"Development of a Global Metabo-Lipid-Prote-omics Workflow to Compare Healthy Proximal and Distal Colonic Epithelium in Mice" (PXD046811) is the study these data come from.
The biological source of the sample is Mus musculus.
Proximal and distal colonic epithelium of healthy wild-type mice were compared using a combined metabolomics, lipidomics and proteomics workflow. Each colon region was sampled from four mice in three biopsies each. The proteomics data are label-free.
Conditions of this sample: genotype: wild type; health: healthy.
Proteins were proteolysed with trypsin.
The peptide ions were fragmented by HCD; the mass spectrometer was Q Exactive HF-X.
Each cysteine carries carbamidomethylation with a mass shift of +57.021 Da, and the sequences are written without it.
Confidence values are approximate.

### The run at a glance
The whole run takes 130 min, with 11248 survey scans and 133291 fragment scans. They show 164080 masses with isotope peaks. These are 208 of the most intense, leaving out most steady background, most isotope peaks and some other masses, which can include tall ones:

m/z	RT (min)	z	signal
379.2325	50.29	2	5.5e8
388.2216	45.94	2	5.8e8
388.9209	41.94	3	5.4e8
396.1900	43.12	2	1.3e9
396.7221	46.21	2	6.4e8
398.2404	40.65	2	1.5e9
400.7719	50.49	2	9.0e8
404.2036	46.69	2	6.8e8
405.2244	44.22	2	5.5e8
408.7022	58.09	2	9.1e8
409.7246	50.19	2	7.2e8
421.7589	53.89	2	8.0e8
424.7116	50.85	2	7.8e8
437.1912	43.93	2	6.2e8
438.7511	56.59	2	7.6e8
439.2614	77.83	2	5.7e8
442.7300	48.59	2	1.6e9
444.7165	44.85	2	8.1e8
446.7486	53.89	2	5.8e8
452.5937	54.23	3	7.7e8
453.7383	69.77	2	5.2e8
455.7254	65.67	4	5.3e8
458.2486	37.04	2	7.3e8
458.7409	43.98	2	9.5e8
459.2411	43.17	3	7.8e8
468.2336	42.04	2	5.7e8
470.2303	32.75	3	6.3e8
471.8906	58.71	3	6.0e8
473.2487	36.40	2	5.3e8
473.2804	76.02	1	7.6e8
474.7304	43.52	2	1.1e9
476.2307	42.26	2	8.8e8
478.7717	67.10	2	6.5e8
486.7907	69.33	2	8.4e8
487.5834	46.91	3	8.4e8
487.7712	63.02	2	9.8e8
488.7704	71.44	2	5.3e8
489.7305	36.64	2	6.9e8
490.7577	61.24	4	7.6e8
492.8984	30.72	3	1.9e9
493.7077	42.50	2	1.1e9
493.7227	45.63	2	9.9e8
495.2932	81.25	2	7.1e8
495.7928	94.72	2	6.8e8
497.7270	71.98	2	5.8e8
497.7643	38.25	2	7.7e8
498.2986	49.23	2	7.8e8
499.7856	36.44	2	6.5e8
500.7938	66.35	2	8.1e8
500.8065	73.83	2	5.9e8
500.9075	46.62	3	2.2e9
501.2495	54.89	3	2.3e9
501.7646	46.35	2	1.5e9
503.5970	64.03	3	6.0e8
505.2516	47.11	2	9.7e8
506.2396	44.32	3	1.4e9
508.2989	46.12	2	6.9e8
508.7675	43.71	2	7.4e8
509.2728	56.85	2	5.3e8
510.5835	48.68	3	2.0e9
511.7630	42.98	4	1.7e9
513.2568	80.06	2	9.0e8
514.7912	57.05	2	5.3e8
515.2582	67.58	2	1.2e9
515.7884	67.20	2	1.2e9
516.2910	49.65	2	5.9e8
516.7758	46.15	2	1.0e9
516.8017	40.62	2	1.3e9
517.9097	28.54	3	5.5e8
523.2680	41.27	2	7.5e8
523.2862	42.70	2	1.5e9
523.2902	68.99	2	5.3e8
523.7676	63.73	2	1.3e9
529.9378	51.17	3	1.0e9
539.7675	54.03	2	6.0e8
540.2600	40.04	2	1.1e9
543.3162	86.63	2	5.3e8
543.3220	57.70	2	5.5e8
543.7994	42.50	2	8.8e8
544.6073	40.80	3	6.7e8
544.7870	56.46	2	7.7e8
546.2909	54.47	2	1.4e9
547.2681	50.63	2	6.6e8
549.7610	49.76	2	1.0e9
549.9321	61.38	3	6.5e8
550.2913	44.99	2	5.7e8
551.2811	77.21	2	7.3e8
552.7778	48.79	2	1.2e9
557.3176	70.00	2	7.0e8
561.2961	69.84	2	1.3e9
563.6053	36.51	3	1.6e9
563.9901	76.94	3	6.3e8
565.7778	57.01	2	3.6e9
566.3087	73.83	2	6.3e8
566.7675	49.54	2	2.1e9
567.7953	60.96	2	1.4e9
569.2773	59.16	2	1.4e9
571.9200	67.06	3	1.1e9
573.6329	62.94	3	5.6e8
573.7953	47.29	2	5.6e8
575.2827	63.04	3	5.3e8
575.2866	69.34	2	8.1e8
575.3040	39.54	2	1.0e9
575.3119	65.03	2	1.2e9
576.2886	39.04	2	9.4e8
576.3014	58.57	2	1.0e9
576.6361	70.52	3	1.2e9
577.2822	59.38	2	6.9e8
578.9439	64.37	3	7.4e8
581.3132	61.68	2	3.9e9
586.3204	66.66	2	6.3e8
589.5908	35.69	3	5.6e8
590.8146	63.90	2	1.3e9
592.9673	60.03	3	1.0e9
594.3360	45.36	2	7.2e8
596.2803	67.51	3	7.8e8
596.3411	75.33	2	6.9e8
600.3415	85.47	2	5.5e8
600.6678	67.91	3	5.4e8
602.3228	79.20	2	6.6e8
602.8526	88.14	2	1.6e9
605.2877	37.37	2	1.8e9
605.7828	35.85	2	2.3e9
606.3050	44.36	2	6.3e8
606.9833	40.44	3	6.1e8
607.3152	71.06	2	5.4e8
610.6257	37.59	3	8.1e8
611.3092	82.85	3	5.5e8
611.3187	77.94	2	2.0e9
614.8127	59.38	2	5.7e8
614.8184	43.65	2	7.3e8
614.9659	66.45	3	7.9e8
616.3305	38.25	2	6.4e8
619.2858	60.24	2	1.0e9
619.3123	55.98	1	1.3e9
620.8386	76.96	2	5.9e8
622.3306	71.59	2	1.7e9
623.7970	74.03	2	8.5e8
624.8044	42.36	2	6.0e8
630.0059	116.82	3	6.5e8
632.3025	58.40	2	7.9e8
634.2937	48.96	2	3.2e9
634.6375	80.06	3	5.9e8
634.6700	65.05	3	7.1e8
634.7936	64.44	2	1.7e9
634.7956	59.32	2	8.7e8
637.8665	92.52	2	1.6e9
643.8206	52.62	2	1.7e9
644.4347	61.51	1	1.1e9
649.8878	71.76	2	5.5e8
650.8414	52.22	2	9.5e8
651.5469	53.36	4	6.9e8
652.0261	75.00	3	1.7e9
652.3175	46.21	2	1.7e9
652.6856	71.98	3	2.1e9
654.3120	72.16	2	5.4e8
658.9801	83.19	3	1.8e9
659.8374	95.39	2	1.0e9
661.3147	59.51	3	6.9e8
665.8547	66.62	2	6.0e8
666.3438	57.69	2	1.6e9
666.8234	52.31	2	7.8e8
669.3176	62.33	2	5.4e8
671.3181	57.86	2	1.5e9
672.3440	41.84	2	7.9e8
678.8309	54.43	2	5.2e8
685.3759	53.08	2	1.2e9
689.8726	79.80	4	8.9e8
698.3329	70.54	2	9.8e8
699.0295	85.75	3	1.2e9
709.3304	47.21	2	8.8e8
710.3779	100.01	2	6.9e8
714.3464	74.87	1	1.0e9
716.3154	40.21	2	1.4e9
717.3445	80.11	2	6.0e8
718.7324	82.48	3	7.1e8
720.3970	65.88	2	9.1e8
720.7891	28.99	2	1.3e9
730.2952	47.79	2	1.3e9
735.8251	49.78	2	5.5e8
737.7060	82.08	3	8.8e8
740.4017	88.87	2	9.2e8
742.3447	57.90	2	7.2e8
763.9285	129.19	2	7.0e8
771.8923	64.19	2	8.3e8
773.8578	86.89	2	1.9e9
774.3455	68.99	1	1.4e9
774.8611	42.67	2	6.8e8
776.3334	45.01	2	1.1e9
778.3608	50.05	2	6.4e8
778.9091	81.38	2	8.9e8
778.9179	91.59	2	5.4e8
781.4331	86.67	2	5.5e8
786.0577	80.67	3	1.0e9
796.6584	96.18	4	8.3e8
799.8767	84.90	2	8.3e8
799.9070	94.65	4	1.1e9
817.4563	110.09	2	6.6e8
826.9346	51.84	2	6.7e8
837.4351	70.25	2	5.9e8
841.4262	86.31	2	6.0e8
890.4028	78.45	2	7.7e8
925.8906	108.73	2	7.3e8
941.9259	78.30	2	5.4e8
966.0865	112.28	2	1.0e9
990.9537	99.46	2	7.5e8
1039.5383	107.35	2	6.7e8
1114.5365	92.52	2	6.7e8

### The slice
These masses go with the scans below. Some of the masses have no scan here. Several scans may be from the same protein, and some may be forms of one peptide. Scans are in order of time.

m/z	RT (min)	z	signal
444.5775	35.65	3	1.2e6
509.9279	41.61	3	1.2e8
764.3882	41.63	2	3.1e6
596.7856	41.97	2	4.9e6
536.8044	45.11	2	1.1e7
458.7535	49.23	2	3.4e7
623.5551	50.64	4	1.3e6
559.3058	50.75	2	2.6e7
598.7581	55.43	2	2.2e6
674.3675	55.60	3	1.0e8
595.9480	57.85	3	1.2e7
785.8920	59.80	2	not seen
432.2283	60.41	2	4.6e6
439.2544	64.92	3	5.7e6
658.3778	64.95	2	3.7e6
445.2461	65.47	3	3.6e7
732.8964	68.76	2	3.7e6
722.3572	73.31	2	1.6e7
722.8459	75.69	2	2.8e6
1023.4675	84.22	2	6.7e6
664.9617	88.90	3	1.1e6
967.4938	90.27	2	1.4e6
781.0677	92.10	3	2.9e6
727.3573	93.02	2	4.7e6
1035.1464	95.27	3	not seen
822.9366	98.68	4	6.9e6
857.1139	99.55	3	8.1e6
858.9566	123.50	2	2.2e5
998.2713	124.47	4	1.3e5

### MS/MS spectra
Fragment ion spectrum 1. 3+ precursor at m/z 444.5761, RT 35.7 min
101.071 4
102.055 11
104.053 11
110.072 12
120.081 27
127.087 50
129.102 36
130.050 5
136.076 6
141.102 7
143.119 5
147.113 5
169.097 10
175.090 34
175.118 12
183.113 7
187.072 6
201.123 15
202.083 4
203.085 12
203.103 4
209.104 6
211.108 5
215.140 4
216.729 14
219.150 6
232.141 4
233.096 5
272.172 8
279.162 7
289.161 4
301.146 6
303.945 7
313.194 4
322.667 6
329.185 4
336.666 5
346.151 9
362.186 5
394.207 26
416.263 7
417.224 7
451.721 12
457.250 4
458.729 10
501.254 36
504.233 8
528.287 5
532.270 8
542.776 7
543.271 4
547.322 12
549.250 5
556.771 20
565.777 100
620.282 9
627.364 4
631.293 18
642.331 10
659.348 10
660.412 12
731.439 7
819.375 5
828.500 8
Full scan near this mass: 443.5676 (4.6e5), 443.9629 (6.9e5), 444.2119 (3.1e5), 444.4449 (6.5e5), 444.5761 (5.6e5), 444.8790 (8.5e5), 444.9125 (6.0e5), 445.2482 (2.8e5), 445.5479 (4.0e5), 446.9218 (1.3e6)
Top candidate: AHGTHPAISTLAR
How sure: 0.90
Other candidates: none
Protein: Dedicator of cytokinesis protein 6 (Dock6, Q8VDR9)
Matched peaks: 110.072 [imm. H] | 175.118 [y1] | 209.104 [b2] | 301.146 [b6++] | 336.666 [b7++] | 504.233 [b5] | 547.322 [y5] | 660.412 [y6] | 731.439 [y7] | 828.500 [y8]

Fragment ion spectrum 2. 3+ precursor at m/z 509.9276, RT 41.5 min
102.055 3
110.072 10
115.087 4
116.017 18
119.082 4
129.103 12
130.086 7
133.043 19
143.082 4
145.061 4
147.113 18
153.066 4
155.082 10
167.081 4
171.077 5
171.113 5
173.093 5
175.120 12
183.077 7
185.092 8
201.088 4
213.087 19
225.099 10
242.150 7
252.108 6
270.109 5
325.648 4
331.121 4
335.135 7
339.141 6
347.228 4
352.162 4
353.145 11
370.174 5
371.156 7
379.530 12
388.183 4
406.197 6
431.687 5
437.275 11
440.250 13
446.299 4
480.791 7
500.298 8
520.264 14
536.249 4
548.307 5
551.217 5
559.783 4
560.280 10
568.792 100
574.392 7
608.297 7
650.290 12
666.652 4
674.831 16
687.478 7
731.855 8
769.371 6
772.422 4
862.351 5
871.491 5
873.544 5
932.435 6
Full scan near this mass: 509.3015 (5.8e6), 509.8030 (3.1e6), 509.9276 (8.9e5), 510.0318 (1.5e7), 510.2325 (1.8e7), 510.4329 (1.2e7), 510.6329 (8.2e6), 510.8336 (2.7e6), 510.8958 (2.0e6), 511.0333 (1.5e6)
Top candidate: LGAAPSVYGGAGGHGTR
How sure: 0.90
Other candidates: none
Protein: Keratin, type I cytoskeletal 20 (Krt20, Q9D312) (or a close relative)
Matched peaks: 110.072 [imm. H] | 171.113 [b2] | 175.120 [y1] | 242.150 [b3] | 608.297 [y13++] | 769.371 [y9] | 932.435 [y10]

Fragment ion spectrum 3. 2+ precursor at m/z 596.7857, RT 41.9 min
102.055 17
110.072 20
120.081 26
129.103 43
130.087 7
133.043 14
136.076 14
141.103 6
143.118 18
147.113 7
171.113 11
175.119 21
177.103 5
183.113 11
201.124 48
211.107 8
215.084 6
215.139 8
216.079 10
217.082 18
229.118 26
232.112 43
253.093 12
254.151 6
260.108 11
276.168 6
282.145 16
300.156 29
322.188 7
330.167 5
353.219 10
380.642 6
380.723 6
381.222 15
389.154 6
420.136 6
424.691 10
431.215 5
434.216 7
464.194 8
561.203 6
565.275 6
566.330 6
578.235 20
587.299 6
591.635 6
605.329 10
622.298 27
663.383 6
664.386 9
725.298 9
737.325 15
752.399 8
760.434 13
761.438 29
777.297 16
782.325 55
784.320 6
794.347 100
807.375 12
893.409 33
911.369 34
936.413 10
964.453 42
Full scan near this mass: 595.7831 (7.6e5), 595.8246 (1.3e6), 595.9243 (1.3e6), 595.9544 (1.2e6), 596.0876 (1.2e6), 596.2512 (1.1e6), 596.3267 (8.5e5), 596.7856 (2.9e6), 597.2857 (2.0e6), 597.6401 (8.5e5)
Top candidate: EVAVGDSTGMAR
How sure: 0.99
Other candidates: none
Protein: Lysyl oxidase homolog 1 (Loxl1, P97873)
Matched peaks: 102.055 [a1] | 175.119 [y1] | 201.124 [a2] | 211.107 [b2-H2O] | 229.118 [b2] | 260.108 [GMA internal] | 282.145 [b3-H2O] | 300.156 [b3] | 434.216 [y4] | 622.298 [y6] | 737.325 [y7] | 794.347 [y8] | 893.409 [y9] | 964.453 [y10]
Probably co-isolated: SEITPPPPQPK, 2+, precursor 595.83. Ions: 147.113 [y1] | 217.082 [b2] | 330.167 [b3] | 431.215 [b4] | 566.330 [y5] | 663.383 [y6] | 760.434 [y7]

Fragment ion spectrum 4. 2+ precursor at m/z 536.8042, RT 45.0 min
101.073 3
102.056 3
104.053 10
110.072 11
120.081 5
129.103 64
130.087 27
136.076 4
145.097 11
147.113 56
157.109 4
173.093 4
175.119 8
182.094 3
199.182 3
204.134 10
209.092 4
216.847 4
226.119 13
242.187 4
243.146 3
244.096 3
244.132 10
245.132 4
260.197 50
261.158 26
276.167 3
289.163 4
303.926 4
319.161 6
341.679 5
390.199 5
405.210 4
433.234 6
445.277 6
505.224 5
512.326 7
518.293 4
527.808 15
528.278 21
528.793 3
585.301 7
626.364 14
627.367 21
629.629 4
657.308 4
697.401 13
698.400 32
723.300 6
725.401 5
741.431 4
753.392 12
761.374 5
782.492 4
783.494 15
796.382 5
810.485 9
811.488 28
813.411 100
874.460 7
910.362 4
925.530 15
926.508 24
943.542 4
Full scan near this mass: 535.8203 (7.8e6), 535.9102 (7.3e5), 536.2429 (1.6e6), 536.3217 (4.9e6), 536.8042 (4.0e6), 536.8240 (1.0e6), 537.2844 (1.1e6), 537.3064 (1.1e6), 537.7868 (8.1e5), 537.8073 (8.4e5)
Top candidate: RLLEGEDIK
How sure: 0.90
Other candidates: none
Protein: Keratin, type I cytoskeletal 20 (Krt20, Q9D312) (or a close relative)
Matched peaks: 102.056 [imm. E] | 129.103 [y1-H2O] | 130.087 [y1-NH3] | 147.113 [y1] | 242.187 [y2-H2O] | 260.197 [y2] | 276.167 [b5-H2O++] | 796.382 [b7-NH3] | 813.411 [b7]
Probably co-isolated: RQIIDAINK, 2+, precursor 535.82. Ions: 261.158 [y2] | 445.277 [y4] | 626.364 [b5] | 697.401 [b6] | 810.485 [b7]

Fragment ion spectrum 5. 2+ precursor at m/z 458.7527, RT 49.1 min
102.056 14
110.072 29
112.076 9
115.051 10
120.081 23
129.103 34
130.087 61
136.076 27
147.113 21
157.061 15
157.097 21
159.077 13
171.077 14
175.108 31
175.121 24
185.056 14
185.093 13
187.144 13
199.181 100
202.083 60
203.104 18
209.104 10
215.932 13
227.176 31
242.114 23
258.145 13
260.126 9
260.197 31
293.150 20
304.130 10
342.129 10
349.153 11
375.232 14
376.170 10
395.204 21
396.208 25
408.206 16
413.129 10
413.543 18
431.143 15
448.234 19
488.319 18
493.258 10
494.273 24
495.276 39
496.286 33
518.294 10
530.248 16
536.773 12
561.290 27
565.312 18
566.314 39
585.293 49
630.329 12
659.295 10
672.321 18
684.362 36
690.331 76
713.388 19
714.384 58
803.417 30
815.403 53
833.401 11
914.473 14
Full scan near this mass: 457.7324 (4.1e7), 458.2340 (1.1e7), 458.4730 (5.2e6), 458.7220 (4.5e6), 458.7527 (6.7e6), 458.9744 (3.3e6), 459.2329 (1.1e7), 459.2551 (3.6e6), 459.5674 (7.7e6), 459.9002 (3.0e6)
Top candidate: LLEGEDIK
How sure: 0.99
Other candidates: none
Protein: Keratin, type I cytoskeletal 20 (Krt20, Q9D312) (or a close relative)
Matched peaks: 102.056 [imm. E] | 129.103 [y1-H2O] | 130.087 [y1-NH3] | 147.113 [y1] | 199.181 [a2] | 227.176 [b2] | 260.197 [y2] | 431.143 [EGED internal] | 561.290 [y5] | 672.321 [y6-H2O] | 690.331 [y6] | 803.417 [y7]
Probably co-isolated: TTTSAVMVHCLR, 3+, precursor 459.23. Ions: 175.121 [y1] | 203.104 [b2] | 448.234 [y3] | 585.293 [y4] | 684.362 [y5] | 815.403 [y6] | 914.473 [y7]

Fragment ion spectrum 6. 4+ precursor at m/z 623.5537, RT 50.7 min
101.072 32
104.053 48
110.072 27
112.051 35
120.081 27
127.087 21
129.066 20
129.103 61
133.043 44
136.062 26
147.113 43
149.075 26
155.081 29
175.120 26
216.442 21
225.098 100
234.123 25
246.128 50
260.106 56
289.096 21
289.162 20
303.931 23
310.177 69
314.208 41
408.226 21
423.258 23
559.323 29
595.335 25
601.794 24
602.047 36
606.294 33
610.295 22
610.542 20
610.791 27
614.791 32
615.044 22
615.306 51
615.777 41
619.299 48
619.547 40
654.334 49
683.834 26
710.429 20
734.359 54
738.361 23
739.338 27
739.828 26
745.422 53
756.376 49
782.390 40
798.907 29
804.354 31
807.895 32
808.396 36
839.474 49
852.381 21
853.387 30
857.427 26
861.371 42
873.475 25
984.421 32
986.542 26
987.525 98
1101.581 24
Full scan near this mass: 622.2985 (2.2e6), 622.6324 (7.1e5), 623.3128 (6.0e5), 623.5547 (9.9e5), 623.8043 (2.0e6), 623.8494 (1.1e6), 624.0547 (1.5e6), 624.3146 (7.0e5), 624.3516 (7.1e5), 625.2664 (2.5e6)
Top candidate: SHGELSEERDILSQQQGDHVAR
How sure: 0.60
Other candidates: none
Protein: Calcium-binding and coiled-coil domain-containing protein 1 (Calcoco1, Q8CGU1), if the peptide is right
Matched peaks: 101.072 [imm. Q] | 110.072 [imm. H] | 175.120 [y1] | 225.098 [b2] | 601.794 [y21++++] | 602.047 [y21++++ isotope] | 619.299 [p-NH3++++] | 619.547 [p-NH3++++ isotope] | 654.334 [y6] | 683.834 [b12++] | 756.376 [y20+++] | 782.390 [y7]
Probably co-isolated: MQNQSVEAALR, 2+, precursor 623.81. Ions: 260.106 [b2] | 559.323 [y5] | 745.422 [y7] | 873.475 [y8] | 987.525 [y9]

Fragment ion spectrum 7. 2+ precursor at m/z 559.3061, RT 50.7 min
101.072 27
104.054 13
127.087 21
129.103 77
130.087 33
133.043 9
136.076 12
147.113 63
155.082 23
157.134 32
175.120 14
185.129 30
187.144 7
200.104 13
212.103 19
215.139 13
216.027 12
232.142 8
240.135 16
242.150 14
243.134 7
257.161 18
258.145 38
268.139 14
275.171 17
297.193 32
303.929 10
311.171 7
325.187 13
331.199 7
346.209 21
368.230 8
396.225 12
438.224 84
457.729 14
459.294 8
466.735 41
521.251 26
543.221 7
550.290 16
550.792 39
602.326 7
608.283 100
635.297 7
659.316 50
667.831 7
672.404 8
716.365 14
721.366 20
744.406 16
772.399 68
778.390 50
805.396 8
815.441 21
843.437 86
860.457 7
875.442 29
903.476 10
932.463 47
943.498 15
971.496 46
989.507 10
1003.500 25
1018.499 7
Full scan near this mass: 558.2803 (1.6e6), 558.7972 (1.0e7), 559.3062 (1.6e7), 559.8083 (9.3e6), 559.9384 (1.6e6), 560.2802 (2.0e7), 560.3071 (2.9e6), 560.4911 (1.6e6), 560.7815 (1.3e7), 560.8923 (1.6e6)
Top candidate: [Gln->pyro-Glu]-QRYEVLAQK
How sure: 0.98
Other candidates: none
Protein: Keratin, type I cytoskeletal 20 (Krt20, Q9D312) (or a close relative)
Matched peaks: 101.072 [imm. Q] | 129.103 [y1-H2O] | 130.087 [y1-NH3] | 136.076 [imm. Y] | 147.113 [y1] | 257.161 [y2-H2O] | 258.145 [y2-NH3] | 268.139 [b2] | 275.171 [y2] | 346.209 [y3] | 459.294 [y4] | 543.221 [b4-NH3] | 550.792 [p-NH3++] | 659.316 [b5] | 744.406 [a6] | 772.399 [b6] | 815.441 [a7] | 843.437 [b7] | 943.498 [a8] | 971.496 [b8]
Probably co-isolated: IAGPGLSSCVR, 2+, precursor 558.79. Ions: 175.120 [y1] | 185.129 [b2] | 242.150 [b3] | 396.225 [b5] | 521.251 [y4] | 608.283 [y5] | 721.366 [y6] | 778.390 [y7] | 875.442 [y8] | 932.463 [y9] | 1003.500 [y10]

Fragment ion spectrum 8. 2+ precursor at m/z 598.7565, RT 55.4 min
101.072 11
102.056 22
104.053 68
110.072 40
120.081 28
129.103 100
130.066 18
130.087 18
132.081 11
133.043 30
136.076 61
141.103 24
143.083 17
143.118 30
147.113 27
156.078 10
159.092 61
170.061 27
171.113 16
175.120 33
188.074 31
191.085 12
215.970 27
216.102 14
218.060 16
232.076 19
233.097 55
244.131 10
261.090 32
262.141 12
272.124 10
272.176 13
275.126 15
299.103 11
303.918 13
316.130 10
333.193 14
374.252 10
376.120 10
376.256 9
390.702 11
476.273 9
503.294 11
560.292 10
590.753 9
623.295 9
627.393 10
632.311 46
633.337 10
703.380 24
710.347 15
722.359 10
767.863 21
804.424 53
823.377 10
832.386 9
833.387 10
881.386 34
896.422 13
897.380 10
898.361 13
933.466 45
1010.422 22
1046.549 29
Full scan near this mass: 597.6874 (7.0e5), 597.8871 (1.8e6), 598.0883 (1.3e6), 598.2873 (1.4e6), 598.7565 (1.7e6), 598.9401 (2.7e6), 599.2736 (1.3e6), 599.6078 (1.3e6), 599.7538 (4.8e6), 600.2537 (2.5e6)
Top candidate: WENCMTIDK
How sure: 0.99
Other candidates: none
Protein: Plasma alpha-L-fucosidase (Fuca2, Q99KR8)
Matched peaks: 102.056 [imm. E] | 104.053 [imm. M] | 129.103 [y1-H2O] | 130.087 [y1-NH3] | 133.043 [imm. C(cam)] | 147.113 [y1] | 159.092 [imm. W] | 244.131 [y2-H2O] | 262.141 [y2] | 316.130 [b2] | 476.273 [y4] | 881.386 [y7] | 1010.422 [y8]

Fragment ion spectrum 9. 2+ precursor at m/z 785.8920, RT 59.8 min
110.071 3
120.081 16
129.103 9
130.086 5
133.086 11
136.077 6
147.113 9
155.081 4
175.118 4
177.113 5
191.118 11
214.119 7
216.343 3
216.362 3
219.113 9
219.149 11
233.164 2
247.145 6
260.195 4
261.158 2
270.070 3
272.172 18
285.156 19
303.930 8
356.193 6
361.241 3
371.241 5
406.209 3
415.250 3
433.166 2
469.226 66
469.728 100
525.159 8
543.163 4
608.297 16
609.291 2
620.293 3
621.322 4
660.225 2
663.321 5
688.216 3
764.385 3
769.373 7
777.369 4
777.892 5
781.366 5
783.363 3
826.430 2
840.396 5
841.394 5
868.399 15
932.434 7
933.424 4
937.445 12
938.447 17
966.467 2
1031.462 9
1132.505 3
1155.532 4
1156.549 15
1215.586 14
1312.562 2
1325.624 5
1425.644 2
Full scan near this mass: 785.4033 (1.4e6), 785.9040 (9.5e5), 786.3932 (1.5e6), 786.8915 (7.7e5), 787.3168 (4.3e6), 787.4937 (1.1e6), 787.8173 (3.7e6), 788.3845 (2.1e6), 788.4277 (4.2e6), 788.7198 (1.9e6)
Top candidate: [Carbamyl]-LGAAPSVYGGAGGHGTR
How sure: 0.40
Other candidates: none
Protein: Keratin, type I cytoskeletal 20 (Krt20, Q9D312) (or a close relative), if the peptide is right
Matched peaks: 110.071 [imm. H] | 129.103 [a1] | 136.077 [imm. Y] | 175.118 [y1] | 214.119 [b2] | 285.156 [b3] | 356.193 [b4] | 608.297 [y13++] | 769.373 [y9] | 932.434 [y10] | 1215.586 [y13]

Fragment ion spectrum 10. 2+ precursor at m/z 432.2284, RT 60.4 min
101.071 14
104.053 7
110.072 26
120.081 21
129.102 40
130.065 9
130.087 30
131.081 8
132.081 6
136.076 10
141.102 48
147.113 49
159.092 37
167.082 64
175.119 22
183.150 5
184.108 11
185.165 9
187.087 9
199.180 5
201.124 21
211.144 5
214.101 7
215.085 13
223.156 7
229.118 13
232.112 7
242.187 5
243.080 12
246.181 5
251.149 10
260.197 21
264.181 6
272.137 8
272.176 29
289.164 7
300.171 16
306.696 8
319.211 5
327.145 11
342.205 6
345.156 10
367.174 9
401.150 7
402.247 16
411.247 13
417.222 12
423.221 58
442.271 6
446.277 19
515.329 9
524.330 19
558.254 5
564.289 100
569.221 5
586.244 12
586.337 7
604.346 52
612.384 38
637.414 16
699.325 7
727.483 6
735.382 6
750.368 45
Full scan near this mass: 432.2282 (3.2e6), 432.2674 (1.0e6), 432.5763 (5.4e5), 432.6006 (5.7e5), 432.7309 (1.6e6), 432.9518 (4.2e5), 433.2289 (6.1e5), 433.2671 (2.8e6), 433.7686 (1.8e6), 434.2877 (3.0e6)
Top candidate: QMGTWLK
How sure: 0.99
Other candidates: none
Protein: Plasma alpha-L-fucosidase (Fuca2, Q99KR8)
Matched peaks: 101.071 [a1] | 104.053 [imm. M] | 129.102 [y1-H2O] | 130.087 [y1-NH3] | 147.113 [y1] | 159.092 [imm. W] | 232.112 [a2] | 242.187 [y2-H2O] | 243.080 [b2-NH3] | 260.197 [y2] | 327.145 [GTW-H2O internal] | 345.156 [GTW internal] | 401.150 [b4-NH3] | 423.221 [p-H2O++] | 446.277 [y3] | 586.244 [b5-H2O] | 586.337 [y5-H2O] | 604.346 [y5] | 699.325 [b6-H2O] | 735.382 [y6]

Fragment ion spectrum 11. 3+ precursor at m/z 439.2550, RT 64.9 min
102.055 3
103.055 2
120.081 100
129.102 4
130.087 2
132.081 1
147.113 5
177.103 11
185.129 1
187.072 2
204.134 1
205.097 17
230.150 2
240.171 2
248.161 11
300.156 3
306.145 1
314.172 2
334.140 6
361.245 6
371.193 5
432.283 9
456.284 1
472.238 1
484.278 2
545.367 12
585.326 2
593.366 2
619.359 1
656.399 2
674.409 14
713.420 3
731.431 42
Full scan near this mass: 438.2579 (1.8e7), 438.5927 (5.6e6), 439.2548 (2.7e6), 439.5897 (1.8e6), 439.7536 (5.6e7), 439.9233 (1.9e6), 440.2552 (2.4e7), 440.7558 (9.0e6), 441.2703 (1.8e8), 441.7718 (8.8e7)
Top candidate: IKTVVEEVVDGK
How sure: 0.60
Other candidates: KDLQEVIELTK (prob. 0.10)
Protein: Keratin, type I cytoskeletal 20 (Krt20, Q9D312) (or a close relative), if the peptide is right
Matched peaks, assuming the first: 102.055 [imm. E] | 129.102 [y1-H2O] | 130.087 [y1-NH3] | 147.113 [y1] | 204.134 [y2] | 585.326 [b11++]
Probably co-isolated: FGELALTK, 2+, precursor 439.75. Ions: 205.097 [b2] | 248.161 [y2] | 334.140 [b3] | 361.245 [y3] | 432.283 [y4] | 545.367 [y5] | 674.409 [y6] | 731.431 [y7]

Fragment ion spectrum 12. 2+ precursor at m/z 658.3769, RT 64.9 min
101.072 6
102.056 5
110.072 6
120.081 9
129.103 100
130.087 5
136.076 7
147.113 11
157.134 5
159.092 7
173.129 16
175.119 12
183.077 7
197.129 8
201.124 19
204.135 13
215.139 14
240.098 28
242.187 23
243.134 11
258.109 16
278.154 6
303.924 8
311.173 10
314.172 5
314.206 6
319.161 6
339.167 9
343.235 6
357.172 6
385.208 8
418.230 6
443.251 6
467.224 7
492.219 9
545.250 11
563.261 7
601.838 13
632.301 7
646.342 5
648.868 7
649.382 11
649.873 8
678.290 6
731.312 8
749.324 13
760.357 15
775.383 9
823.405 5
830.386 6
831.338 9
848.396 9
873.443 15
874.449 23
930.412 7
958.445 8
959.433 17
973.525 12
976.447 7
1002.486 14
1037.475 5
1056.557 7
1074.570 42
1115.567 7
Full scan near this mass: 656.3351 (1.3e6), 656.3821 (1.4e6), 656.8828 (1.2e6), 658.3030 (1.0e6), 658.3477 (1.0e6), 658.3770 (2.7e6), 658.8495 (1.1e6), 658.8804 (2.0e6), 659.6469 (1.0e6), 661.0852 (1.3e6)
Top candidate: IKTVVEEVVDGK
How sure: 0.99
Other candidates: none
Protein: Keratin, type I cytoskeletal 20 (Krt20, Q9D312) (or a close relative)
Matched peaks: 102.056 [imm. E] | 129.103 [y1-H2O] | 130.087 [y1-NH3] | 147.113 [y1] | 204.135 [y2] | 242.187 [b2] | 314.172 [VVD internal] | 319.161 [y3] | 343.235 [b3] | 418.230 [y4] | 601.838 [y11++] | 646.342 [y6] | 775.383 [y7] | 874.449 [y8] | 973.525 [y9] | 1056.557 [y10-H2O] | 1074.570 [y10]
Probably co-isolated: SLLEIQQEEAR, 2+, precursor 658.35. Ions: 175.119 [y1] | 201.124 [b2] | 314.206 [b3] | 443.251 [b4] | 632.301 [y5] | 760.357 [y6] | 873.443 [y7] | 1002.486 [y8] | 1115.567 [y9]

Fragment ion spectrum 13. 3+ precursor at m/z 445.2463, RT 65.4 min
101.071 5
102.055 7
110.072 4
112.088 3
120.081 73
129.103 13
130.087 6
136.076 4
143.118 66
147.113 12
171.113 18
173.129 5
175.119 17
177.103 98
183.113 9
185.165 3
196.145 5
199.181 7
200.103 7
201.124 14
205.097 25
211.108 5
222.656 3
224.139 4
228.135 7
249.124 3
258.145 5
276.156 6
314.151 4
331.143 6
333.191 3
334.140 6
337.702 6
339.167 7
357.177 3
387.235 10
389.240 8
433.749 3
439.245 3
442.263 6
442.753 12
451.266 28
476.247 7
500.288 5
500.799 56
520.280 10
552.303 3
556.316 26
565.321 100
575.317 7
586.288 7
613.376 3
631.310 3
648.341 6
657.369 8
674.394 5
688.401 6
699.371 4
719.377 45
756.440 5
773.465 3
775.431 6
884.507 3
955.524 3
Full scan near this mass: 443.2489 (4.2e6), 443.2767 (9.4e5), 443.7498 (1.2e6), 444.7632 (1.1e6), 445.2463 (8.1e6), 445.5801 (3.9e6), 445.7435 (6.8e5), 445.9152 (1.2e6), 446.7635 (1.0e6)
Top candidate: GFEVQVTELRR
How sure: 0.99
Other candidates: none
Protein: Keratin, type I cytoskeletal 20 (Krt20, Q9D312) (or a close relative)
Matched peaks: 101.071 [imm. Q] | 102.055 [imm. E] | 112.088 [imm. R-NH3] | 120.081 [imm. F] | 173.129 [VT-CO internal] | 175.119 [y1] | 177.103 [a2] | 183.113 [VT-H2O internal] | 201.124 [VT internal] | 205.097 [b2] | 222.656 [y3++] | 228.135 [VQ internal] | 334.140 [b3] | 337.702 [y5++] | 339.167 [EVQ-H2O internal] | 357.177 [EVQ internal] | 387.235 [y6++] | 439.245 [p-H2O+++] | 442.263 [y7-H2O++] | 442.753 [y7-NH3++] | 451.266 [y7++] | 500.799 [y8++] | 556.316 [y4-NH3] | 565.321 [y9++] | 657.369 [y5-NH3] | 674.394 [y5] | 756.440 [y6-NH3] | 773.465 [y6]

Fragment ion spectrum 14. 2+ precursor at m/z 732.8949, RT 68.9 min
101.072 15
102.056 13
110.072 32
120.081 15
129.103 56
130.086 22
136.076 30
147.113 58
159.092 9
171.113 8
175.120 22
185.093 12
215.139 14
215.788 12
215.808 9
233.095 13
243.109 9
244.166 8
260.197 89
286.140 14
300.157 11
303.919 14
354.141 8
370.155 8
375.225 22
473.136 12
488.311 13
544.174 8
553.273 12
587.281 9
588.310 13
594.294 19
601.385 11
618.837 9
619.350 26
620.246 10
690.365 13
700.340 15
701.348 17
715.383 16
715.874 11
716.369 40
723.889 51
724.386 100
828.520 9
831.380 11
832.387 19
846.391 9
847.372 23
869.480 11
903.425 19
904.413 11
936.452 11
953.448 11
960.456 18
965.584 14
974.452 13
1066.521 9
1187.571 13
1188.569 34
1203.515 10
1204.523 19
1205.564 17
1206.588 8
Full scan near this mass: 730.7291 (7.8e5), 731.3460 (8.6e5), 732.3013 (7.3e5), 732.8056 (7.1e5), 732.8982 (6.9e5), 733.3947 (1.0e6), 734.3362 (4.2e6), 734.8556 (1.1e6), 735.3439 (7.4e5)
Top candidate: QNQEHNILLDIK
How sure: 0.99
Other candidates: none
Protein: Keratin, type I cytoskeletal 20 (Krt20, Q9D312) (or a close relative)
Matched peaks: 101.072 [a1] | 102.056 [imm. E] | 110.072 [imm. H] | 129.103 [y1-H2O] | 130.086 [y1-NH3] | 147.113 [y1] | 243.109 [b2] | 260.197 [y2] | 354.141 [b3-NH3] | 375.225 [y3] | 488.311 [y4] | 594.294 [b10-H2O++] | 620.246 [b5-NH3] | 723.889 [p-H2O++] | 724.386 [p-NH3++] | 828.520 [y7] | 846.391 [b7-H2O] | 847.372 [b7-NH3] | 960.456 [b8-NH3] | 965.584 [y8] | 1188.569 [b10-NH3]

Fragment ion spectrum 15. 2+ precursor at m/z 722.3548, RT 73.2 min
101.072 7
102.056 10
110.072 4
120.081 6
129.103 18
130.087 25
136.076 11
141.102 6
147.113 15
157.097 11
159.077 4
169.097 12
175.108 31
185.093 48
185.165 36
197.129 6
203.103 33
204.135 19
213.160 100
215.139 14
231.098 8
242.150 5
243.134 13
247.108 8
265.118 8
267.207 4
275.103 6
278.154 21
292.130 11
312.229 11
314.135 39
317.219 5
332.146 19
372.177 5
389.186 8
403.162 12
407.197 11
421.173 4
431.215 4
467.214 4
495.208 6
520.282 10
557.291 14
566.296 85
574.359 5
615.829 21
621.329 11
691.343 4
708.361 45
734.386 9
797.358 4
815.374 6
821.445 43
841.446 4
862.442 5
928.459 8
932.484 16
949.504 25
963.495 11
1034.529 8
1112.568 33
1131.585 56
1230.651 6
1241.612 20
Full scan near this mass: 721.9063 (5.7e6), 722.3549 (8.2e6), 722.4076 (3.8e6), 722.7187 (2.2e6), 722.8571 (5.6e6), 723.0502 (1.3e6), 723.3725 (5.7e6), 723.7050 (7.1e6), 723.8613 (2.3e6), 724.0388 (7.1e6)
Top candidate: TTEYQLSTLEMK
How sure: 0.99
Other candidates: none
Protein: Keratin, type I cytoskeletal 20 (Krt20, Q9D312) (or a close relative)
Matched peaks: 101.072 [imm. Q] | 102.056 [imm. E] | 129.103 [y1-H2O] | 130.087 [y1-NH3] | 136.076 [imm. Y] | 147.113 [y1] | 175.108 [a2] | 185.093 [b2-H2O] | 197.129 [TL-H2O internal] | 203.103 [b2] | 215.139 [TL internal] | 231.098 [TE internal] | 242.150 [QL internal] | 243.134 [LE internal] | 278.154 [y2] | 292.130 [YQ internal] | 314.135 [b3-H2O] | 332.146 [b3] | 389.186 [y3-H2O] | 403.162 [EYQ-H2O internal] | 407.197 [y3] | 421.173 [EYQ internal] | 431.215 [STLE internal] | 467.214 [a4] | 495.208 [b4] | 520.282 [y4] | 621.329 [y5] | 708.361 [y6] | 821.445 [y7] | 932.484 [y8-NH3] | 949.504 [y8] | 1112.568 [y9] | 1241.612 [y10]
Probably co-isolated: LVVPATQCGSLIGK, 2+, precursor 721.91. Ions: 204.135 [y2] | 213.160 [b2] | 312.229 [b3] | 317.219 [y3] | 574.359 [y6] | 734.386 [y7] | 862.442 [y8] | 963.495 [y9] | 1034.529 [y10] | 1131.585 [y11] | 1230.651 [y12]

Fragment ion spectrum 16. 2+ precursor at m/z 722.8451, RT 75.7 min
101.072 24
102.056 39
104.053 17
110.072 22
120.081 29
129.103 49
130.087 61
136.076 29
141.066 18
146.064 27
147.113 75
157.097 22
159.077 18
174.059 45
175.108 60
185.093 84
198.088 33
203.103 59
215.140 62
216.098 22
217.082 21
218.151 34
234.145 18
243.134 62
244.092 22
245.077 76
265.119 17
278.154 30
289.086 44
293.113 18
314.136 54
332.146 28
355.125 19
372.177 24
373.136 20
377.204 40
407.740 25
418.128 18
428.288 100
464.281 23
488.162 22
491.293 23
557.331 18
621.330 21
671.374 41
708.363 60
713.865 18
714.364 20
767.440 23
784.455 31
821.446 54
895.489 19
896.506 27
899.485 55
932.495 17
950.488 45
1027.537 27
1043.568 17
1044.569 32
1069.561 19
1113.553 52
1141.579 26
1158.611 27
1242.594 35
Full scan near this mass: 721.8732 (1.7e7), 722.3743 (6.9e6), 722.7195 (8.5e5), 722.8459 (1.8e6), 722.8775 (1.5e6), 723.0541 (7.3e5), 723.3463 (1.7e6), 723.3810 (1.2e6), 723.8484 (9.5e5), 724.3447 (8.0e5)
Compared with scan 15, the neutral mass is about 0.98 Da heavier. Recurring here: that scan's b2, b3, y1, y2, y5, y6 and y7. Shifted by that mass: scan 15's y8 to 950.488, y9 to 1113.553, y10 to 1242.594.
Top candidate: TTEYQ[Deamidated]LSTLEMK
How sure: 0.99
Other candidates: none
Protein: Keratin, type I cytoskeletal 20 (Krt20, Q9D312) (or a close relative)
Matched peaks: 102.056 [imm. E] | 104.053 [imm. M] | 129.103 [y1-H2O] | 130.087 [y1-NH3] | 136.076 [imm. Y] | 147.113 [y1] | 175.108 [a2] | 185.093 [b2-H2O] | 203.103 [b2] | 278.154 [y2] | 314.136 [b3-H2O] | 332.146 [b3] | 621.330 [y5] | 708.363 [y6] | 821.446 [y7] | 950.488 [y8] | 1113.553 [y9] | 1242.594 [y10]

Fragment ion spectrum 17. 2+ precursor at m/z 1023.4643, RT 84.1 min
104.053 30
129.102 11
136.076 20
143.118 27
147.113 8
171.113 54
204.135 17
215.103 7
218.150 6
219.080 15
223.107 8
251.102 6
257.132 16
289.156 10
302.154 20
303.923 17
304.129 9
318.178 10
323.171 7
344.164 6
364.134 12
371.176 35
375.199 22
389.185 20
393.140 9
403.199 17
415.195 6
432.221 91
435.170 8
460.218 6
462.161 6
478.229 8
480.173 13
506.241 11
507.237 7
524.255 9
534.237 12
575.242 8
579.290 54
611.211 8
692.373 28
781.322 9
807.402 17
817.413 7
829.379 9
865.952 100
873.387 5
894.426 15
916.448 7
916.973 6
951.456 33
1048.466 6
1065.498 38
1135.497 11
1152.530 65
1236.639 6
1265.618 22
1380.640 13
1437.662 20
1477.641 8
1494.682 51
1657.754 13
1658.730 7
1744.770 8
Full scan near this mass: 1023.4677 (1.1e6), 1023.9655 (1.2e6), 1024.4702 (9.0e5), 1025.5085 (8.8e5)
Top candidate: AVMSYGGDLSNGSDLFGGNGK
How sure: 0.99
Other candidates: none
Protein: Keratin, type I cytoskeletal 20 (Krt20, Q9D312) (or a close relative)
Matched peaks: 104.053 [imm. M] | 129.102 [y1-H2O] | 136.076 [imm. Y] | 143.118 [a2] | 147.113 [y1] | 171.113 [b2] | 204.135 [y2] | 219.080 [MS internal] | 223.107 [SY-CO internal] | 251.102 [SY internal] | 302.154 [b3] | 318.178 [y3] | 371.176 [b4-H2O] | 375.199 [y4] | 389.185 [b4] | 393.140 [YGGD internal] | 415.195 [y5-NH3] | 432.221 [y5] | 534.237 [b5-H2O] | 579.290 [y6] | 692.373 [y7] | 781.322 [b8] | 807.402 [y8] | 829.379 [y17++] | 894.426 [y9] | 951.456 [y10] | 1048.466 [y11-NH3] | 1065.498 [y11] | 1135.497 [y12-NH3] | 1152.530 [y12] | 1265.618 [y13] | 1380.640 [y14] | 1437.662 [y15] | 1494.682 [y16] | 1657.754 [y17] | 1744.770 [y18]

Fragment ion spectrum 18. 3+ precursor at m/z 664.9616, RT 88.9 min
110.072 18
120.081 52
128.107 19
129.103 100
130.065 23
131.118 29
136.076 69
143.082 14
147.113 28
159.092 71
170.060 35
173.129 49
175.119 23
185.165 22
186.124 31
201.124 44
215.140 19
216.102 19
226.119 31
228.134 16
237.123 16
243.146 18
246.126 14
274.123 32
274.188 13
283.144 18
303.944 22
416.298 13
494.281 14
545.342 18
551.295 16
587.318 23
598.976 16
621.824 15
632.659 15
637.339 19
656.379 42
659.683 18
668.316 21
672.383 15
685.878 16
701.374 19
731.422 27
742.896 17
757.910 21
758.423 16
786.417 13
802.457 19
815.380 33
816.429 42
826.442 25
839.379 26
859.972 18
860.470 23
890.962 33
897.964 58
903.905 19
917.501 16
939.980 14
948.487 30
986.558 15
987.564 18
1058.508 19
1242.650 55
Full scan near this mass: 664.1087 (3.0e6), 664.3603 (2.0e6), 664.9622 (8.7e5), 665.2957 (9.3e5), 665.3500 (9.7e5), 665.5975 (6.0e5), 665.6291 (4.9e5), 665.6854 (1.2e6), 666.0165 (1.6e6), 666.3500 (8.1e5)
Top candidate: WENCMTIDKFSWGYR
How sure: 0.90
Other candidates: none
Protein: Plasma alpha-L-fucosidase (Fuca2, Q99KR8)
Matched peaks: 120.081 [imm. F] | 136.076 [imm. Y] | 159.092 [imm. W] | 175.119 [y1] | 668.316 [y5] | 815.380 [y6] | 839.379 [y13++] | 903.905 [y14++] | 1058.508 [y8]

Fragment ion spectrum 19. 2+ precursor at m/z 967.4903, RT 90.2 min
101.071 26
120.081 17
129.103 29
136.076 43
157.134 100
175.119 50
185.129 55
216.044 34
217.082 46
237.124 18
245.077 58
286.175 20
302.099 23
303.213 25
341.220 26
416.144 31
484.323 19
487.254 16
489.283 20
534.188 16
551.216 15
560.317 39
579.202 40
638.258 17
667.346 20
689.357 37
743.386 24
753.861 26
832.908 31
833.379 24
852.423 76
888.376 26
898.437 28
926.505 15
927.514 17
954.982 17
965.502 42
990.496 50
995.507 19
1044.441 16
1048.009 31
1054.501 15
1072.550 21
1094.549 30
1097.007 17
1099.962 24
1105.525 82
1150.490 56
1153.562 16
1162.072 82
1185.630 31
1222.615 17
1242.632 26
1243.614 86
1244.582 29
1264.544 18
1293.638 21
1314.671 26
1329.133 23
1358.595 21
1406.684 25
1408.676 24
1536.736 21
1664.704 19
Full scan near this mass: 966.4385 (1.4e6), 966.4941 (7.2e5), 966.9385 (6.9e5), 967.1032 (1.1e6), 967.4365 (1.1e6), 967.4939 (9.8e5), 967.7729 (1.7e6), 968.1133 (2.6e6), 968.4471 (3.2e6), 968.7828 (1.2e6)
Top candidate: TYQNLEIELQSHLSMK
How sure: 0.60
Other candidates: none
Protein: Keratin, type I cytoskeletal 20 (Krt20, Q9D312) (or a close relative), if the peptide is right
Matched peaks: 101.071 [imm. Q] | 129.103 [y1-H2O] | 136.076 [imm. Y] | 237.124 [a2] | 1072.550 [y9] | 1185.630 [y10] | 1314.671 [y11]
Probably co-isolated: DEGNYLDDALMKQDAQELYEAGEKR, 3+, precursor 967.78. Ions: 175.119 [y1] | 245.077 [b2] | 302.099 [b3] | 303.213 [y2] | 416.144 [b4] | 560.317 [y5] | 579.202 [b5] | 689.357 [y6] | 852.423 [y7] | 965.502 [y8] | 1094.549 [y9] | 1293.638 [y11] | 1408.676 [y12] | 1536.736 [y13]

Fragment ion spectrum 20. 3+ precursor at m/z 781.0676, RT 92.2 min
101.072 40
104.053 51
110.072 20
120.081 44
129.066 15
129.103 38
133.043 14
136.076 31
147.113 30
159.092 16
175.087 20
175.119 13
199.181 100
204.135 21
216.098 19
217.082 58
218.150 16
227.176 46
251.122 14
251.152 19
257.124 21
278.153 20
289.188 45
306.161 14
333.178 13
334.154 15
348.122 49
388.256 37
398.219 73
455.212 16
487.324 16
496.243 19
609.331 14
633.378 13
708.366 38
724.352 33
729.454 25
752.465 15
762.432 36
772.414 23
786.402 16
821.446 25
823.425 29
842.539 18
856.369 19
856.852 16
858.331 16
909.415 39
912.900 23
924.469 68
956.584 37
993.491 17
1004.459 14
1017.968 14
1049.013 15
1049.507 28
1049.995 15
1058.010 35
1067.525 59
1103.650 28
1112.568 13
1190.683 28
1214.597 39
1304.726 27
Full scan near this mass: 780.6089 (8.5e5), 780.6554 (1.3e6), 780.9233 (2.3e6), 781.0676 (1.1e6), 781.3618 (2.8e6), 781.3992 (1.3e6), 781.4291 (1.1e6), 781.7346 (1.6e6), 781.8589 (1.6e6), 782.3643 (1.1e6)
Relative to scan 15, this peptide measures about 897.49 Da heavier. Recurring here: that scan's y1, y2, y6, y7 and y9.
Top candidate: LLEGEDIKTTEYQLSTLEMK
How sure: 0.90
Other candidates: none
Protein: Keratin, type I cytoskeletal 20 (Krt20, Q9D312) (or a close relative)
Matched peaks: 101.072 [imm. Q] | 104.053 [imm. M] | 129.103 [y1-H2O] | 136.076 [imm. Y] | 147.113 [y1] | 199.181 [a2] | 227.176 [b2] | 278.153 [y2] | 708.366 [y6] | 786.402 [y13++] | 821.446 [y7] | 993.491 [y17++] | 1049.013 [y18-H2O++] | 1049.507 [y18-NH3++] | 1058.010 [y18++] | 1112.568 [y9]
Probably co-isolated: AGQNSFNLELVVAAK, 2+, precursor 780.93. Ions: 129.066 [b2] | 218.150 [y2] | 257.124 [b3] | 289.188 [y3] | 388.256 [y4] | 487.324 [y5] | 729.454 [y7] | 842.539 [y8] | 956.584 [y9] | 1103.650 [y10] | 1190.683 [y11] | 1304.726 [y12]

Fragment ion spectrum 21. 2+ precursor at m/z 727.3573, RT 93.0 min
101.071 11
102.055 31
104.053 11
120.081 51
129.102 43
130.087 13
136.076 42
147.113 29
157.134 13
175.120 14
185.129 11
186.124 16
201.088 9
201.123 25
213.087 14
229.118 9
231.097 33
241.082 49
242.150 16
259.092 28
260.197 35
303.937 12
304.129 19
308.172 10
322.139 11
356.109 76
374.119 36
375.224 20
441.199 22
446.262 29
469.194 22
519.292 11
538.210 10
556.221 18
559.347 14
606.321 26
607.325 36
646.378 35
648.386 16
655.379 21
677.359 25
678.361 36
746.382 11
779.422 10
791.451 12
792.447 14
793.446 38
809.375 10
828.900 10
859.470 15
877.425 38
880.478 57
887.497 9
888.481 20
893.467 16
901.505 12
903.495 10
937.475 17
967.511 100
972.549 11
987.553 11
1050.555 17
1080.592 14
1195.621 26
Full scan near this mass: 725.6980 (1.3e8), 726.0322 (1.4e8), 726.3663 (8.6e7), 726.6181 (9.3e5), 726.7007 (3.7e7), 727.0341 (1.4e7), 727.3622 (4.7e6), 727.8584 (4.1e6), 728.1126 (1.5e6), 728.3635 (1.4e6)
Top candidate: EEDLSSFSIADLK
How sure: 0.99
Other candidates: none
Protein: Leukotriene A-4 hydrolase (Lta4h, P24527)
Matched peaks: 102.055 [a1] | 120.081 [imm. F] | 129.102 [y1-H2O] | 130.087 [y1-NH3] | 147.113 [y1] | 157.134 [IA-CO internal] | 185.129 [IA internal] | 201.123 [LS internal] | 229.118 [DL internal] | 231.097 [a2] | 241.082 [b2-H2O] | 259.092 [b2] | 260.197 [y2] | 304.129 [SSF-H2O internal] | 322.139 [SSF internal] | 356.109 [b3-H2O] | 374.119 [b3] | 375.224 [y3] | 446.262 [y4] | 469.194 [b4-H2O] | 556.221 [b5-H2O] | 559.347 [y5] | 646.378 [y6] | 793.446 [y7] | 880.478 [y8] | 967.511 [y9] | 1080.592 [y10] | 1195.621 [y11]
Probably co-isolated: GIALQLLEAQAATR, 2+, precursor 727.92. Ions: 175.120 [y1] | 242.150 [b3] | 746.382 [y7] | 859.470 [y8] | 972.549 [y9]

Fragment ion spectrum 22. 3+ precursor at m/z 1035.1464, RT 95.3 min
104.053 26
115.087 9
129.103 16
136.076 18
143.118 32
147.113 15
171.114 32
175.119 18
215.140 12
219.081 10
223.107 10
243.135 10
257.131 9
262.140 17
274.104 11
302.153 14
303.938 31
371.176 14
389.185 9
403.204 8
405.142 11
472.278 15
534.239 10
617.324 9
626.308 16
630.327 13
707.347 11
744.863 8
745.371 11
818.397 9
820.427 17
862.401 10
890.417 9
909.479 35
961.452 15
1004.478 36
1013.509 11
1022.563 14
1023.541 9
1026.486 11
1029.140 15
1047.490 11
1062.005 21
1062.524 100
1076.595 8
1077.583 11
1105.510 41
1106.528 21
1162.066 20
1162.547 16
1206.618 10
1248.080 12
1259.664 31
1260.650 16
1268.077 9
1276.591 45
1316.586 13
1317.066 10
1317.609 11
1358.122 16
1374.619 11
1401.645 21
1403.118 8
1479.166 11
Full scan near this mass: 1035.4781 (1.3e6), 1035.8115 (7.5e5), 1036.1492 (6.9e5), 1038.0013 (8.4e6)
Top candidate: AVMSYGGDLSNGSDLFGGN[Deamidated]GKLAMQNLNDR selected as M+1
How sure: 0.90
Other candidates: none
Protein: Keratin, type I cytoskeletal 20 (Krt20, Q9D312) (or a close relative)
Matched peaks: 104.053 [imm. M] | 136.076 [imm. Y] | 143.118 [a2] | 171.114 [b2] | 175.119 [y1] | 302.153 [b3] | 371.176 [b4-H2O] | 389.185 [b4] | 534.239 [b5-H2O] | 630.327 [y11++] | 707.347 [y13-H2O++] | 744.863 [y14++] | 745.371 [y14++ isotope] | 818.397 [y15++] | 890.417 [y7] | 961.452 [y8] | 1004.478 [y19++] | 1029.140 [p-NH3+++] | 1259.664 [y11]

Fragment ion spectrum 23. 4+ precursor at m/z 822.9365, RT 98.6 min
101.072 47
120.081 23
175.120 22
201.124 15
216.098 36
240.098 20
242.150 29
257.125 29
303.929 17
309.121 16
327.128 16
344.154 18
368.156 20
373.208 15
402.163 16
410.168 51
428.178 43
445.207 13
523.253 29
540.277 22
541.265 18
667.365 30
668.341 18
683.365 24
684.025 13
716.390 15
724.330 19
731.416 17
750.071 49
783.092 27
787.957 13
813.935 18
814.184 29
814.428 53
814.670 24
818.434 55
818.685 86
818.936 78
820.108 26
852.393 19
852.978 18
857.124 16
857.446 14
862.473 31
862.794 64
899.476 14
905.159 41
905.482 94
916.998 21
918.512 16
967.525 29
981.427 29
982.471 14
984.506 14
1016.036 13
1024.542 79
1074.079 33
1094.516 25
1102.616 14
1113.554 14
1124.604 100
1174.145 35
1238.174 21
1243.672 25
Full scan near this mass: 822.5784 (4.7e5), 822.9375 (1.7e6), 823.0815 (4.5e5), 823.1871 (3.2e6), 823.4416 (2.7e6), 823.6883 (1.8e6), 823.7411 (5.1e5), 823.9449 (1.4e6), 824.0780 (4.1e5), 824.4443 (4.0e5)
Top candidate: QSQTLQQQVTVNTEELKGFEVQVTELRR
How sure: 0.99
Other candidates: none
Protein: Keratin, type I cytoskeletal 20 (Krt20, Q9D312) (or a close relative)
Matched peaks: 101.072 [a1] | 120.081 [imm. F] | 175.120 [y1] | 201.124 [VT internal] | 216.098 [b2] | 257.125 [QQ internal] | 327.128 [b3-NH3] | 344.154 [b3] | 428.178 [b4-NH3] | 445.207 [b4] | 540.277 [b5-H2O] | 541.265 [b5-NH3] | 667.365 [y11++] | 668.341 [b6-H2O] | 683.365 [y17+++] | 716.390 [y18+++] | 731.416 [y12++] | 750.071 [y19+++] | 783.092 [y20+++] | 787.957 [y13++] | 818.434 [p-H2O++++] | 818.685 [p-NH3++++] | 818.936 [p-NH3++++ isotope] | 916.998 [y15++] | 967.525 [y16++] | 1016.036 [y17-NH3++] | 1024.542 [y17++] | 1074.079 [y18++] | 1124.604 [y19++] | 1174.145 [y20++] | 1238.174 [y21++]
Probably co-isolated: LQQLFNHTMFILEQEEYQR, 3+, precursor 823.07. Ions: 242.150 [b2] | 724.330 [y5] | 852.393 [y6] | 981.427 [y7] | 1094.516 [y8] | 1113.554 [b9]

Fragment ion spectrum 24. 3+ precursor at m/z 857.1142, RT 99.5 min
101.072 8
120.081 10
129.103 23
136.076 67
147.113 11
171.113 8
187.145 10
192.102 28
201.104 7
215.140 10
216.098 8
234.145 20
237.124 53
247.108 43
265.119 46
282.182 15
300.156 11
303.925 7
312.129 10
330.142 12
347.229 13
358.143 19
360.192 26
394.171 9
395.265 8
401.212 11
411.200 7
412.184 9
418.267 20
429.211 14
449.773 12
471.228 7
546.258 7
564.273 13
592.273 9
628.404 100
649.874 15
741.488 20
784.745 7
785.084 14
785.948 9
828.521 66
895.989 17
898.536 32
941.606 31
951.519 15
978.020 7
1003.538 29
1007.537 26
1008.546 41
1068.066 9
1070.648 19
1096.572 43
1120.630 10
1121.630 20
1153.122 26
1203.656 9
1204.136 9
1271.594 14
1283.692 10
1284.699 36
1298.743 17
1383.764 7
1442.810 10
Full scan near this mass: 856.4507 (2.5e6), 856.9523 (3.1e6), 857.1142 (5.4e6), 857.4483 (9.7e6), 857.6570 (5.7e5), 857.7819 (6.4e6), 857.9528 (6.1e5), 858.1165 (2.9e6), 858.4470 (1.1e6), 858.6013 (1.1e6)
Top candidate: YTLGESQGYKGSPMEISLPIALSK
How sure: 0.99
Other candidates: none
Protein: Leukotriene A-4 hydrolase (Lta4h, P24527)
Matched peaks: 101.072 [imm. Q] | 129.103 [y1-H2O] | 136.076 [imm. Y] | 147.113 [y1] | 171.113 [LG internal] | 187.145 [TL-CO internal] | 215.140 [TL internal] | 216.098 [SQ internal] | 234.145 [y2] | 237.124 [a2] | 247.108 [b2-H2O] | 265.119 [b2] | 282.182 [PIA internal] | 300.156 [LGE internal] | 347.229 [y3] | 358.143 [PME internal] | 360.192 [b3-H2O] | 395.265 [LPIA internal] | 418.267 [y4] | 471.228 [PMEI internal] | 546.258 [b5-H2O] | 564.273 [b5] | 628.404 [y6] | 649.874 [y12++] | 741.488 [y7] | 785.948 [y15++] | 828.521 [y8] | 895.989 [y17++] | 941.606 [y9] | 1003.538 [y19++] | 1068.066 [y20++] | 1070.648 [y10] | 1096.572 [y21++] | 1153.122 [y22++] | 1271.594 [b12] | 1298.743 [y12]

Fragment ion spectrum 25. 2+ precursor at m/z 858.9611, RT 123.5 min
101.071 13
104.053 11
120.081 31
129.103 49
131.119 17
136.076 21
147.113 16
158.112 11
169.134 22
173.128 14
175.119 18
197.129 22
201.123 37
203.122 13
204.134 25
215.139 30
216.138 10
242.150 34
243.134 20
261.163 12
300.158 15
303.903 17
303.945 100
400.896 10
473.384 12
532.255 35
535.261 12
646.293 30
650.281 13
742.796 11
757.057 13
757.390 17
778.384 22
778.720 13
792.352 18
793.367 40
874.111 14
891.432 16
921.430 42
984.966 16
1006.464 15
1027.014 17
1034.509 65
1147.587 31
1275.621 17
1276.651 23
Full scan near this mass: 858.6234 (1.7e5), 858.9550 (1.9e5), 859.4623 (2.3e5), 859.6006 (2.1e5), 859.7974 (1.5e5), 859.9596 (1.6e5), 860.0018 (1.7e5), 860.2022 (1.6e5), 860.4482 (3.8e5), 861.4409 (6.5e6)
Top candidate: SLIQQLLQFNPMER
How sure: 0.99
Other candidates: none
Protein: Ribosomal protein S6 kinase delta-1 (Rps6kc1, Q8BLK9)
Matched peaks: 101.071 [imm. Q] | 104.053 [imm. M] | 120.081 [imm. F] | 173.128 [a2] | 175.119 [y1] | 201.123 [b2] | 532.255 [y4] | 646.293 [y5] | 793.367 [y6] | 921.430 [y7] | 1034.509 [y8] | 1147.587 [y9]

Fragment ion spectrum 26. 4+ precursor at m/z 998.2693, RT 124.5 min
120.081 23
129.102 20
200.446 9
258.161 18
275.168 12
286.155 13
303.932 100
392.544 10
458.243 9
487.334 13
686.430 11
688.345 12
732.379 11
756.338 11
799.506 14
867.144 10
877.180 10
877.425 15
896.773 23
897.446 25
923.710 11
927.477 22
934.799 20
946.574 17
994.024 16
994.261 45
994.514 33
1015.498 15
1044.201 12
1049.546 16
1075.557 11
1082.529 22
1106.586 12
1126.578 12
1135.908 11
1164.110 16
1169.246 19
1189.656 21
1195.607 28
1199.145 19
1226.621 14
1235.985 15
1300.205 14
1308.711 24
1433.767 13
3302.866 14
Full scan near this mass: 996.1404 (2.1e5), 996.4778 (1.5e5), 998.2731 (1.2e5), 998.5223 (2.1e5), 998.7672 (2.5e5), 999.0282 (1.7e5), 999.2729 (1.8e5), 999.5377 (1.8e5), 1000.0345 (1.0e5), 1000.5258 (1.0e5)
Top candidate: WVTAKEEDLSSFSIADLKDLSSHQLNEFLAQVLQK
How sure: 0.90
Other candidates: none
Protein: Leukotriene A-4 hydrolase (Lta4h, P24527)
Matched peaks: 120.081 [imm. F] | 129.102 [y1-H2O] | 258.161 [a2] | 275.168 [y2] | 286.155 [b2] | 458.243 [b4] | 686.430 [y6] | 799.506 [y7] | 896.773 [b24+++] | 946.574 [y8] | 994.024 [p-NH3++++] | 1015.498 [b27+++] | 1049.546 [y28+++] | 1189.656 [y10] | 1199.145 [y21++]

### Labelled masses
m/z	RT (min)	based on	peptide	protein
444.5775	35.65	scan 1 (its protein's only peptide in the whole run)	AHGTHPAISTLAR	Dock6 (rests on one peptide)
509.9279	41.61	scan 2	LGAAPSVYGGAGGHGTR	Krt20 (or a close relative)
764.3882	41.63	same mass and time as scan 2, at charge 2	LGAAPSVYGGAGGHGTR	Krt20 (or a close relative)
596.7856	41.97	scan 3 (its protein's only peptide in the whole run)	EVAVGDSTGMAR	Loxl1 (rests on one peptide)
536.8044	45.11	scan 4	RLLEGEDIK	Krt20 (or a close relative)
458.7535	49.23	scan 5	LLEGEDIK	Krt20 (or a close relative)
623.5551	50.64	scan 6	SHGELSEERDILSQQQGDHVAR (uncertain)	Calcoco1, if the peptide is right
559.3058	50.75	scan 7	[Gln->pyro-Glu]-QRYEVLAQK	Krt20 (or a close relative)
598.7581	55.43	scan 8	WENCMTIDK	Fuca2
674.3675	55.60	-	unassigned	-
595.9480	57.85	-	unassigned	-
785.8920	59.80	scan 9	[Carbamyl]-LGAAPSVYGGAGGHGTR (only a guess)	Krt20 (or a close relative), if the peptide is right
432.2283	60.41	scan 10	QMGTWLK	Fuca2
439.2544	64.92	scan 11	IKTVVEEVVDGK (uncertain)	Krt20 (or a close relative), if the peptide is right
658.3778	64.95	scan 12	IKTVVEEVVDGK	Krt20 (or a close relative)
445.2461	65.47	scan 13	GFEVQVTELRR	Krt20 (or a close relative)
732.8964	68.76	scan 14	QNQEHNILLDIK	Krt20 (or a close relative)
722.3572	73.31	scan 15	TTEYQLSTLEMK	Krt20 (or a close relative)
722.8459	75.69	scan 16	TTEYQ[Deamidated]LSTLEMK	Krt20 (or a close relative)
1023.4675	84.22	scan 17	AVMSYGGDLSNGSDLFGGNGK	Krt20 (or a close relative)
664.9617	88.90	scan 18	WENCMTIDKFSWGYR	Fuca2
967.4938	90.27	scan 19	TYQNLEIELQSHLSMK (uncertain)	Krt20 (or a close relative), if the peptide is right
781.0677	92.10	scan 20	LLEGEDIKTTEYQLSTLEMK	Krt20 (or a close relative)
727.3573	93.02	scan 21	EEDLSSFSIADLK	Lta4h
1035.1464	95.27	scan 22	AVMSYGGDLSNGSDLFGGN[Deamidated]GKLAMQNLNDR selected as M+1	Krt20 (or a close relative)
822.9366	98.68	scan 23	QSQTLQQQVTVNTEELKGFEVQVTELRR	Krt20 (or a close relative)
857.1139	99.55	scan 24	YTLGESQGYKGSPMEISLPIALSK	Lta4h
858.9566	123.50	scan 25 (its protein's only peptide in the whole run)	SLIQQLLQFNPMER	Rps6kc1 (rests on one peptide)
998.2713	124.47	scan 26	WVTAKEEDLSSFSIADLKDLSSHQLNEFLAQVLQK	Lta4h

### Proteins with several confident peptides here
- Scans 2, 4, 5, 7, 12, 13, 14, 15, 16, 17, 20, 22 and 23: 12 peptides of Keratin, type I cytoskeletal 20 (Krt20, Q9D312). These scans cover residues 36-52, 58-87, 251-259, 271-298, 356-367, 379-399 and 407-418 of its 431 residues. Scans 9, 11 and 19 may belong here too.
- Scans 8, 10 and 18: 3 peptides of Plasma alpha-L-fucosidase (Fuca2, Q99KR8). These scans cover residues 285-299 and 349-355 of its 461 residues.
- Scans 21, 24 and 26: 3 peptides of Leukotriene A-4 hydrolase (Lta4h, P24527). These scans cover residues 74-97 and 476-510 of its 611 residues.